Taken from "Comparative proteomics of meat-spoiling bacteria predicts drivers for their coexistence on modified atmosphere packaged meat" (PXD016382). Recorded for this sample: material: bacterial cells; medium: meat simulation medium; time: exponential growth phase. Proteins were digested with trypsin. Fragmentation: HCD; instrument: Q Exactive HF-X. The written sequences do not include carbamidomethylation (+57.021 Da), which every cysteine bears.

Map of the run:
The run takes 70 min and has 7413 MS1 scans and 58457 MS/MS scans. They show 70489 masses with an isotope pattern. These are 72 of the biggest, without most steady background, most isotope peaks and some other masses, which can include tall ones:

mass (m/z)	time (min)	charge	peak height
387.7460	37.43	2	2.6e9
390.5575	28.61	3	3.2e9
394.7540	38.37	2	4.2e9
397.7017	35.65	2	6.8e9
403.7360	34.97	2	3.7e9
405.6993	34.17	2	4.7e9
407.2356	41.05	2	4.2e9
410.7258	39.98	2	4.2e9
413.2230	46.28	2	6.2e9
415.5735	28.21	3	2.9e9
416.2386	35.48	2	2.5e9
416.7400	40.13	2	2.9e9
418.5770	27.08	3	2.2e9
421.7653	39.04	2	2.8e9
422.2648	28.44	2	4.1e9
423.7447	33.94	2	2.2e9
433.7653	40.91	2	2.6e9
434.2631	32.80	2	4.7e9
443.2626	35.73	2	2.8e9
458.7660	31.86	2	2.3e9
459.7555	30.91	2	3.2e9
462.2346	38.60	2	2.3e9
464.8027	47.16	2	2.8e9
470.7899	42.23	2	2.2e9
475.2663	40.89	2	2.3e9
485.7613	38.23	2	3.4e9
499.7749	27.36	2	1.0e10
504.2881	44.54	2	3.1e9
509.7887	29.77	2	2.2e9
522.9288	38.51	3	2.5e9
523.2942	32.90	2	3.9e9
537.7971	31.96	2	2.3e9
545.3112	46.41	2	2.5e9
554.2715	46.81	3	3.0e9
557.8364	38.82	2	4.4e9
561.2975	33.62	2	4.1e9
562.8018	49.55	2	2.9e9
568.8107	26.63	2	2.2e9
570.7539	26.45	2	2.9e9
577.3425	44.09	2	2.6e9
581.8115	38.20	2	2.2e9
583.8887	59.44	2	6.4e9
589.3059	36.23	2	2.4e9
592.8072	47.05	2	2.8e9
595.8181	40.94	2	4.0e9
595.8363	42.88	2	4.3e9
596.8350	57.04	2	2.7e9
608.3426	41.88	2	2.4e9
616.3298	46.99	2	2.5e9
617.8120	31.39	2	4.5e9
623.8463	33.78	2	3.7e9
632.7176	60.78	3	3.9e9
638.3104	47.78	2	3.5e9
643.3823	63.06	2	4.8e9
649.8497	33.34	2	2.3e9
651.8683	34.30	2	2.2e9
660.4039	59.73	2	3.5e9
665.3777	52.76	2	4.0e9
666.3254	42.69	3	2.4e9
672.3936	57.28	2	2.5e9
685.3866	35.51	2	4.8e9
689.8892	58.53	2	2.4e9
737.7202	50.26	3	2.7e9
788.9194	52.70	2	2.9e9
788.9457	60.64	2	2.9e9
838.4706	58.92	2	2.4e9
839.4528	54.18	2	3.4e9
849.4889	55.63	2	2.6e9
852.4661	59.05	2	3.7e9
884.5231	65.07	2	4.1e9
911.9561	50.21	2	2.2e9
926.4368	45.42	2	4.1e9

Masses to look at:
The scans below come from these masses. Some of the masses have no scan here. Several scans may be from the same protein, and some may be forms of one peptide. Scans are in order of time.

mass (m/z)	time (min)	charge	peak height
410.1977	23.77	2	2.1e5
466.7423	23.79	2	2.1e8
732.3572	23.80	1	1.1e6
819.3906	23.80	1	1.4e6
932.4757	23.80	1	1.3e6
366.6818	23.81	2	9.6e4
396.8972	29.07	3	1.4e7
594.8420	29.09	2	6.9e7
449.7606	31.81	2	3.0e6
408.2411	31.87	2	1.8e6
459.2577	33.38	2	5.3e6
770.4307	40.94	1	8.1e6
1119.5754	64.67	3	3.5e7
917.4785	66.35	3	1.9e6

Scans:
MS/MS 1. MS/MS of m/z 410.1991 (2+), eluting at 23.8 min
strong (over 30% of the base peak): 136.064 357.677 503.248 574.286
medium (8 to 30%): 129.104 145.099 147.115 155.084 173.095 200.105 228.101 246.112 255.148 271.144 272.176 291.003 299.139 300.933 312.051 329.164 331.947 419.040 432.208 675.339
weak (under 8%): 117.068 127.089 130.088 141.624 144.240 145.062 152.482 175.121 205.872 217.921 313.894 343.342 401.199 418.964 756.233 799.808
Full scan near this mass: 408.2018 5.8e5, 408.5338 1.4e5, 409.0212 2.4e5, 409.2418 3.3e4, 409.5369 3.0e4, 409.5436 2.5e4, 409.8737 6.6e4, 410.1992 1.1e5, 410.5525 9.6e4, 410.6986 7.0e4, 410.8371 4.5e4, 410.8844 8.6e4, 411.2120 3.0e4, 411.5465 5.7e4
Possible sequences:
#1 SGTAACPR - 0.99
Protein: Large ribosomal subunit protein uL18 (rplR, A0A1D2LJI8)
Assigned peaks:
m/z 175.121: y_1
m/z 272.176: y_2
m/z 432.208: y_3
m/z 503.248: y_4
m/z 574.286: y_5
m/z 675.339: y_6
m/z 145.062: b_2
m/z 246.112: b_3
m/z 255.148: y_2-NH3
m/z 329.164: y_6-H2O++
m/z 357.677: y_7-H2O++
m/z 228.101: b_3-H2O
m/z 299.139: b_4-H2O
m/z 117.068: a_2
m/z 401.199: parent-H2O++
m/z 145.099: internal TA-CO
m/z 155.084: internal TA-H2O
m/z 173.095: internal TA

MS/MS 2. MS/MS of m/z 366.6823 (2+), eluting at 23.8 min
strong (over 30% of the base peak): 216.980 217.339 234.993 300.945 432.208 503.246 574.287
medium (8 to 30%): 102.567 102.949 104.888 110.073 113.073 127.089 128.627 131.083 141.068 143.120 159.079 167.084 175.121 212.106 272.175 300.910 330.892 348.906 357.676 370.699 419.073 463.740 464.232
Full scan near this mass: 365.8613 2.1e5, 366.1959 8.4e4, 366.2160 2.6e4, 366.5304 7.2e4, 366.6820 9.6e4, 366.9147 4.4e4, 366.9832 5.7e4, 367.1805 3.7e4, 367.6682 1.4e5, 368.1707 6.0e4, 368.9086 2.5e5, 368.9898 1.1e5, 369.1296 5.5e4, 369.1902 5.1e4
Compared with scan 1, this peptide measures about 87.03 Da lighter. Shared peaks include scan 1's y_1, y_2, y_3, y_4 and y_5. Moved by the same mass: scan 1's b_3 to 159.079 (b_2 here).
Possible sequences:
#1 GTAACPR - 0.99
Protein: Large ribosomal subunit protein uL18 (rplR, A0A1D2LJI8)
Assigned peaks:
m/z 175.121: y_1
m/z 272.175: y_2
m/z 432.208: y_3
m/z 503.246: y_4
m/z 574.287: y_5
m/z 159.079: b_2
m/z 141.068: b_2-H2O
m/z 212.106: b_3-H2O
m/z 131.083: a_2
m/z 357.676: parent-H2O++

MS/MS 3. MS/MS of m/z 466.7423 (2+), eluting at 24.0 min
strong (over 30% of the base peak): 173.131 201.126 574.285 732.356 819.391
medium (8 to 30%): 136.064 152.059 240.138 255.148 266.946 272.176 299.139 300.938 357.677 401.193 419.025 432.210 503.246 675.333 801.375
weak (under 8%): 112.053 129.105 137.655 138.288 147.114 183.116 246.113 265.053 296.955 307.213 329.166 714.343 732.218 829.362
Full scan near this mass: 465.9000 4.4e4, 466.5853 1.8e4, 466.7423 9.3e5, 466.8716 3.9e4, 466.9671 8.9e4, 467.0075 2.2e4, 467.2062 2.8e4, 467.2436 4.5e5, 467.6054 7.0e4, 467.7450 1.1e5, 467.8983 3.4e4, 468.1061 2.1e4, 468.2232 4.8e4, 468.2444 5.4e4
Compared with scan 1, the neutral mass is about 113.09 Da heavier. The two peak together, so the shorter may have broken off the longer in the ion source. Recurring here: scan 1's y_2, y_3, y_4, y_5 and y_6.
Possible sequences:
#1 ISGTAACPR - 0.99
Protein: Large ribosomal subunit protein uL18 (rplR, A0A1D2LJI8)
Assigned peaks:
m/z 272.176: y_2
m/z 432.210: y_3
m/z 503.246: y_4
m/z 574.285: y_5
m/z 675.333: y_6
m/z 732.356: y_7
m/z 819.391: y_8
m/z 201.126: b_2
m/z 255.148: y_2-NH3
m/z 329.166: y_6-H2O++
m/z 714.343: y_7-H2O
m/z 357.677: y_7-H2O++
m/z 801.375: y_8-H2O
m/z 401.193: y_8-H2O++
m/z 183.116: b_2-H2O
m/z 240.138: b_3-H2O
m/z 173.131: a_2
m/z 246.113: internal SGT

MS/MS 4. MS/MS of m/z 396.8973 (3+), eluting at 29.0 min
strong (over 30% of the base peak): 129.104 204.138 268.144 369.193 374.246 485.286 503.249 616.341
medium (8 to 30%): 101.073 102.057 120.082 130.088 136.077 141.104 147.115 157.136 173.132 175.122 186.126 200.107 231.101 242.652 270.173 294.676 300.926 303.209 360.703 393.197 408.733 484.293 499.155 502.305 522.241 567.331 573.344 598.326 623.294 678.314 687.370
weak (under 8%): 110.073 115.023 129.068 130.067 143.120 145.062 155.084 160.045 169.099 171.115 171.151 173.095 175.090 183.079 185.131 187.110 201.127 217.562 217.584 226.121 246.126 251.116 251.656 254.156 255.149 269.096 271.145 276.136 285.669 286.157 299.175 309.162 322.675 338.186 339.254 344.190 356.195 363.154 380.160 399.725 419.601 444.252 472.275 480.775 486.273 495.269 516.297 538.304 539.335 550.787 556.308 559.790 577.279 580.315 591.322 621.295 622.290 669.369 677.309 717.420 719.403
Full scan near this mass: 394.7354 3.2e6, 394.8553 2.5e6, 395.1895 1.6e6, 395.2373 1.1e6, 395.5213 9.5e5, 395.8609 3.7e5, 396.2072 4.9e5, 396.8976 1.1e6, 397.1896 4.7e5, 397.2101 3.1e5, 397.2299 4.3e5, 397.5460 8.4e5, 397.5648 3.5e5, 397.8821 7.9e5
Possible sequences:
#1 GSKTELAQAVGK - 0.99
Protein: Large ribosomal subunit protein uL18 (rplR, A0A1D2LJI8)
Assigned peaks:
m/z 147.115: y_1
m/z 204.138: y_2
m/z 303.209: y_3
m/z 374.246: y_4
m/z 502.305: y_5
m/z 251.656: y_5++
m/z 573.344: y_6
m/z 145.062: b_2
m/z 503.249: b_5
m/z 616.341: b_6
m/z 687.370: b_7
m/z 344.190: b_7++
m/z 129.104: y_1-H2O
m/z 130.088: y_1-NH3
m/z 186.126: y_2-H2O
m/z 187.110: y_2-NH3
m/z 485.286: y_5-NH3
m/z 556.308: y_6-NH3
m/z 399.725: y_8-NH3++
m/z 255.149: b_3-H2O
m/z 356.195: b_4-H2O
m/z 598.326: b_6-H2O
m/z 669.369: b_7-H2O
m/z 271.145: internal AQA
m/z 299.175: internal QAV
m/z 101.073: Q immonium
m/z 102.057: E immonium

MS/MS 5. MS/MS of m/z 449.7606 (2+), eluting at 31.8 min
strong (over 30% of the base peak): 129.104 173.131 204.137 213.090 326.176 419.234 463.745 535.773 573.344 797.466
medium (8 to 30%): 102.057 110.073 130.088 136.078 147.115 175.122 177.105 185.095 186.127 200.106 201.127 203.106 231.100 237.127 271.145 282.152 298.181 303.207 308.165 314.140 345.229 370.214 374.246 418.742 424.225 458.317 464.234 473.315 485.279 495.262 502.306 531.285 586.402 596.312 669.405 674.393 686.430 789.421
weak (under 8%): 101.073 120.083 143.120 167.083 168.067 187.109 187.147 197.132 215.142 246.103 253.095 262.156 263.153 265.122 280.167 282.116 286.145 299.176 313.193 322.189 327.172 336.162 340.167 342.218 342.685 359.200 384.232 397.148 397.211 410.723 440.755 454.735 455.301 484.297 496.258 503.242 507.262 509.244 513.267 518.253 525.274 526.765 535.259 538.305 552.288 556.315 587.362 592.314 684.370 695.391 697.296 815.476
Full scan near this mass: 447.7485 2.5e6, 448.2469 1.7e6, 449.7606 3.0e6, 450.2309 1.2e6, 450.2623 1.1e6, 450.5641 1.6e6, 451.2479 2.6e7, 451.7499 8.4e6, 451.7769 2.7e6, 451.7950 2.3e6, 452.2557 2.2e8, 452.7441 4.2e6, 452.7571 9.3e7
Compared with scan 4, the neutral mass is about 290.16 Da lighter. The peaks in common include that scan's y_1, y_2, y_3, y_4, y_5 and y_6. Moved by the same mass: that scan's b_5 to 213.090 (b_2 here), b_6 to 326.176 (b_3 here), b_7 to 397.211 (b_4 here).
Possible sequences:
#1 T(-h2o)ELAQAVGK - 0.65
#2 TE(-h2o)LAQAVGK - 0.25
Same sequence; the site is what is uncertain.
Protein: Large ribosomal subunit protein uL18 (rplR, A0A1D2LJI8)
Assigned peaks (best match):
m/z 147.115: y_1
m/z 204.137: y_2
m/z 303.207: y_3
m/z 374.246: y_4
m/z 502.306: y_5
m/z 573.344: y_6
m/z 686.430: y_7
m/z 815.476: y_8
m/z 213.090: b_2
m/z 326.176: b_3
m/z 397.211: b_4
m/z 525.274: b_5
m/z 596.312: b_6
m/z 129.104: y_1-H2O
m/z 130.088: y_1-NH3
m/z 186.127: y_2-H2O
m/z 187.109: y_2-NH3
m/z 485.279: y_5-NH3
m/z 556.315: y_6-NH3
m/z 669.405: y_7-NH3
m/z 797.466: y_8-H2O
m/z 308.165: b_3-H2O
m/z 507.262: b_5-H2O
m/z 185.095: a_2
m/z 298.181: a_3
m/z 440.755: parent-H2O++
m/z 271.145: internal AQA
m/z 299.176: internal QAV
m/z 313.193: internal LAQ
m/z 370.214: internal AQAV
m/z 384.232: internal LAQA
m/z 101.073: Q immonium
m/z 102.057: E immonium

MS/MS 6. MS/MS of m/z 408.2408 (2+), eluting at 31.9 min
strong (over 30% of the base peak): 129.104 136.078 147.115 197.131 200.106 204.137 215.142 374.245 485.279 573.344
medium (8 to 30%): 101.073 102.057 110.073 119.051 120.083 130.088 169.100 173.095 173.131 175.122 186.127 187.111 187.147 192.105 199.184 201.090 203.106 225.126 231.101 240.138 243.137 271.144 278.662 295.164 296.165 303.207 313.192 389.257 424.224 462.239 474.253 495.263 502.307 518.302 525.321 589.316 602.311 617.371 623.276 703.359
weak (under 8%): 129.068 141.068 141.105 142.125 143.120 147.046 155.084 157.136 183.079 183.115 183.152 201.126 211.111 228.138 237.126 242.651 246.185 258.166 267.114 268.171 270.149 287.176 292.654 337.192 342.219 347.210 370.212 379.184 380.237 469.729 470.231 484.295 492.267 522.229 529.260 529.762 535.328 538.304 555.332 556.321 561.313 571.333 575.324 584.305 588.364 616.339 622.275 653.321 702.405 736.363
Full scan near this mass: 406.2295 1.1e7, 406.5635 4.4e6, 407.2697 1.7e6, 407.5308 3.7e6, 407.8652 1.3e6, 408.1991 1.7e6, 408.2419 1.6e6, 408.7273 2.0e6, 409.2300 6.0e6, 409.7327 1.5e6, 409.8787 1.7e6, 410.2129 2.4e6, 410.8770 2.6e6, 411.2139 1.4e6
Compared with scan 4, this peptide measures about 373.20 Da lighter. Shared peaks include scan 4's y_1, y_2, y_3, y_4, y_5 and y_6. Shifted by that mass: scan 4's b_6 to 243.137 (b_2 here).
Possible sequences:
#1 ELAQAVGK - 0.70
#2 EIAQAVGK - 0.30
These differ only by I and L, which have the same mass.
Protein: Large ribosomal subunit protein uL18 (rplR, A0A1D2LJI8)
Assigned peaks (best match):
m/z 147.115: y_1
m/z 204.137: y_2
m/z 303.207: y_3
m/z 374.245: y_4
m/z 502.307: y_5
m/z 573.344: y_6
m/z 287.176: y_6++
m/z 243.137: b_2
m/z 129.104: y_1-H2O
m/z 130.088: y_1-NH3
m/z 186.127: y_2-H2O
m/z 187.111: y_2-NH3
m/z 485.279: y_5-NH3
m/z 556.321: y_6-NH3
m/z 278.662: y_6-NH3++
m/z 225.126: b_2-H2O
m/z 296.165: b_3-H2O
m/z 424.224: b_4-H2O
m/z 495.263: b_5-H2O
m/z 102.057: a_1
m/z 215.142: a_2
m/z 228.138: internal AVG
m/z 271.144: internal AQA
m/z 313.192: internal LAQ
m/z 370.212: internal AQAV
m/z 101.073: Q immonium

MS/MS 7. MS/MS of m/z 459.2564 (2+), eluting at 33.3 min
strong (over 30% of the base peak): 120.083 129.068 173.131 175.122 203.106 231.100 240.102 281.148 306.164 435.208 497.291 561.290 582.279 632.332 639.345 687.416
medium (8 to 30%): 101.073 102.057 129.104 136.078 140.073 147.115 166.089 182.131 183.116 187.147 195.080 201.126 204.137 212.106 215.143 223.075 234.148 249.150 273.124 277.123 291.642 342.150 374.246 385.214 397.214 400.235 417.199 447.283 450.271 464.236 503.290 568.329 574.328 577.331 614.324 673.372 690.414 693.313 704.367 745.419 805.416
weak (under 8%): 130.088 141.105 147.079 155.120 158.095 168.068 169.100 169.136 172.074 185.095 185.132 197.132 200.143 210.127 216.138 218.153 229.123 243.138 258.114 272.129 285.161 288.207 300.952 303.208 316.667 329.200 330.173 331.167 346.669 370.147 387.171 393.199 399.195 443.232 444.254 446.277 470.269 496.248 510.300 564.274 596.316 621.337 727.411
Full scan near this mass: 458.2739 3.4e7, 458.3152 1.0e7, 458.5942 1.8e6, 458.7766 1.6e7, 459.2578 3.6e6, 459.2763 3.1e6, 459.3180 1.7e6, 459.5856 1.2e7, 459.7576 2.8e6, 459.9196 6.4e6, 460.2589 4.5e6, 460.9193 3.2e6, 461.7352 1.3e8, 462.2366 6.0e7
Relative to scan 4, this peptide measures about 271.17 Da lighter. The peaks in common include that scan's y_1, y_2, y_3 and y_4.
Possible sequences:
#1 TELAQ(deam)AVGK - 0.90
Protein: Large ribosomal subunit protein uL18 (rplR, A0A1D2LJI8)
Assigned peaks:
m/z 147.115: y_1
m/z 204.137: y_2
m/z 303.208: y_3
m/z 374.246: y_4
m/z 503.290: y_5
m/z 574.328: y_6
m/z 687.416: y_7
m/z 231.100: b_2
m/z 129.104: y_1-H2O
m/z 130.088: y_1-NH3
m/z 397.214: b_4-H2O
m/z 203.106: a_2
m/z 102.057: E immonium

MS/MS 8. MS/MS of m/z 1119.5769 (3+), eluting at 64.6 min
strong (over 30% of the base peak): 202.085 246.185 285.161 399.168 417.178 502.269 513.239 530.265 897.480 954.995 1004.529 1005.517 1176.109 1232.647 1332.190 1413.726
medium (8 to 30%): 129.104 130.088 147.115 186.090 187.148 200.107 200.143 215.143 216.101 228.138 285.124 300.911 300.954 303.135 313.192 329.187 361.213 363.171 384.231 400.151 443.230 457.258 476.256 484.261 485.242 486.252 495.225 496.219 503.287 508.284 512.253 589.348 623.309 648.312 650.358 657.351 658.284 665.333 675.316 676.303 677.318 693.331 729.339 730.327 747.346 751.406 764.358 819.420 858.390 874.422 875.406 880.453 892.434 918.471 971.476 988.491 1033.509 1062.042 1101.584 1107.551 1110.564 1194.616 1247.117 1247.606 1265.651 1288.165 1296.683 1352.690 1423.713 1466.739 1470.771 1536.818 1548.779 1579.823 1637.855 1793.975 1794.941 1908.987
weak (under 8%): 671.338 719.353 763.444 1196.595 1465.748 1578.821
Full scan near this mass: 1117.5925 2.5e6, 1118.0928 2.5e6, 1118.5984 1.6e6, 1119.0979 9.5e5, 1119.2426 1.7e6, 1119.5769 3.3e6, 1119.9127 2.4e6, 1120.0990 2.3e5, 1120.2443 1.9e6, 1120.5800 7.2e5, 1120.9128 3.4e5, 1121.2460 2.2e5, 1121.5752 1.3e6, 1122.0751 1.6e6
Possible sequences:
#1 SNTNIYAQLIDDVN(deam)GVTLASASNIEKDFDVK as its M+1 isotope - 0.90
Protein: Large ribosomal subunit protein uL18 (rplR, A0A1D2LJI8)
Assigned peaks:
m/z 147.115: y_1
m/z 246.185: y_2
m/z 361.213: y_3
m/z 508.284: y_4
m/z 623.309: y_5
m/z 751.406: y_6
m/z 880.453: y_7
m/z 1194.616: y_10
m/z 1265.651: y_11
m/z 1352.690: y_12
m/z 1423.713: y_13
m/z 1536.818: y_14
m/z 1637.855: y_15
m/z 1793.975: y_17
m/z 897.480: y_17++
m/z 1908.987: y_18
m/z 954.995: y_18++
m/z 1004.529: y_19++
m/z 1062.042: y_20++
m/z 1176.109: y_22++
m/z 1232.647: y_23++
m/z 1296.683: y_24++
m/z 1332.190: y_25++
m/z 1413.726: y_26++
m/z 202.085: b_2
m/z 303.135: b_3
m/z 417.178: b_4
m/z 530.265: b_5
m/z 693.331: b_6
m/z 764.358: b_7
m/z 892.434: b_8
m/z 1005.517: b_9
m/z 129.104: y_1-H2O
m/z 130.088: y_1-NH3
m/z 1110.564: y_21-H2O++
m/z 1288.165: y_24-NH3++
m/z 285.124: b_3-H2O
m/z 399.168: b_4-H2O
m/z 400.151: b_4-NH3
m/z 512.253: b_5-H2O
m/z 513.239: b_5-NH3
m/z 675.316: b_6-H2O
m/z 676.303: b_6-NH3
m/z 747.346: b_7-NH3
m/z 874.422: b_8-H2O
m/z 875.406: b_8-NH3
m/z 988.491: b_9-NH3
m/z 1101.584: b_10-NH3
m/z 502.269: a_5
m/z 665.333: a_6
m/z 187.148: internal TL-CO
m/z 200.107: internal AQ
m/z 200.143: internal NI-CO
m/z 215.143: internal TL
m/z 216.101: internal NT
m/z 228.138: internal NI
m/z 313.192: internal AQL
m/z 329.187: internal TNI
m/z 363.171: internal YAQ
m/z 443.230: internal NTNI
m/z 476.256: internal IYAQ

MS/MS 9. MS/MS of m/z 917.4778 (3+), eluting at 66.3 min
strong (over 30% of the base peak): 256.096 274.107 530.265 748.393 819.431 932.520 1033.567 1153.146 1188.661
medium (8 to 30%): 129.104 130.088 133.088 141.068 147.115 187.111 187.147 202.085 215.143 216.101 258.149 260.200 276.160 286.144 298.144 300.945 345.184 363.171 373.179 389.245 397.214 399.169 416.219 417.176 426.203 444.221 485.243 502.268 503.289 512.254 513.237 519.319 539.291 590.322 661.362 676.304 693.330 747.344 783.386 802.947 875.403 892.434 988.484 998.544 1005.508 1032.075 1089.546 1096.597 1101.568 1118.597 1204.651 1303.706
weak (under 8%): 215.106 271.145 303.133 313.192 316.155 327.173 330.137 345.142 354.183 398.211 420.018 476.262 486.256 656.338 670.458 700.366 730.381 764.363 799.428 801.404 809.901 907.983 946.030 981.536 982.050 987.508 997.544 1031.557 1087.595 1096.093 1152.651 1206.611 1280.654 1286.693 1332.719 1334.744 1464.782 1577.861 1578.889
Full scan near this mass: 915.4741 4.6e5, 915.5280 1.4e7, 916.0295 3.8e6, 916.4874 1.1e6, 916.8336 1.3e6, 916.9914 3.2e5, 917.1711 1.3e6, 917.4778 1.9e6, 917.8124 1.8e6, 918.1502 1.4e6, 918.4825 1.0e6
Possible sequences:
#1 SNTNIYAQLIDDVNGVTLASASNIEK - 0.99
Protein: Large ribosomal subunit protein uL18 (rplR, A0A1D2LJI8)
Assigned peaks:
m/z 147.115: y_1
m/z 276.160: y_2
m/z 389.245: y_3
m/z 503.289: y_4
m/z 590.322: y_5
m/z 661.362: y_6
m/z 748.393: y_7
m/z 819.431: y_8
m/z 932.520: y_9
m/z 1033.567: y_10
m/z 1303.706: y_13
m/z 202.085: b_2
m/z 303.133: b_3
m/z 417.176: b_4
m/z 530.265: b_5
m/z 693.330: b_6
m/z 764.363: b_7
m/z 892.434: b_8
m/z 1005.508: b_9
m/z 1118.597: b_10
m/z 129.104: y_1-H2O
m/z 130.088: y_1-NH3
m/z 258.149: y_2-H2O
m/z 730.381: y_7-H2O
m/z 399.169: b_4-H2O
m/z 512.254: b_5-H2O
m/z 513.237: b_5-NH3
m/z 676.304: b_6-NH3
m/z 747.344: b_7-NH3
m/z 875.403: b_8-NH3
m/z 987.508: b_9-H2O
m/z 988.484: b_9-NH3
m/z 1101.568: b_10-NH3
m/z 502.268: a_5
m/z 187.111: internal DV-CO
m/z 187.147: internal TL-CO
m/z 215.106: internal DV
m/z 215.143: internal TL
m/z 216.101: internal NT
m/z 271.145: internal VNG
m/z 313.192: internal AQL
m/z 330.137: internal DDV
m/z 363.171: internal YAQ

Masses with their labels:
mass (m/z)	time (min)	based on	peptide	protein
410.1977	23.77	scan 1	SGTAACPR	rplR
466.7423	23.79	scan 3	ISGTAACPR	rplR
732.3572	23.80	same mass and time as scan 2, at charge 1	GTAACPR	rplR
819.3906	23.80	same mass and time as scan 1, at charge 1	SGTAACPR	rplR
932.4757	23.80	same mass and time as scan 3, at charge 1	ISGTAACPR	rplR
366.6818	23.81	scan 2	GTAACPR	rplR
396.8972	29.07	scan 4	GSKTELAQAVGK	rplR
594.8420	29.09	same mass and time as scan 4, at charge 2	GSKTELAQAVGK	rplR
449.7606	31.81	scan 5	T(-h2o)ELAQAVGK (site uncertain)	rplR
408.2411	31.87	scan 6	ELAQAVGK (I or L uncertain)	rplR
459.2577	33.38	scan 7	TELAQ(deam)AVGK	rplR
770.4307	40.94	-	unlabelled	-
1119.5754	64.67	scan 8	SNTNIYAQLIDDVN(deam)GVTLASASNIEKDFDVK as its M+1 isotope	rplR
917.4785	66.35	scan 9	SNTNIYAQLIDDVNGVTLASASNIEK	rplR

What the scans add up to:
- Scans 1, 2, 3, 4, 5, 6, 7, 8 and 9: 8 peptides of Large ribosomal subunit protein uL18 (rplR, A0A1D2LJI8). These scans cover residues 22-30 and 36-78 of its 119 residues.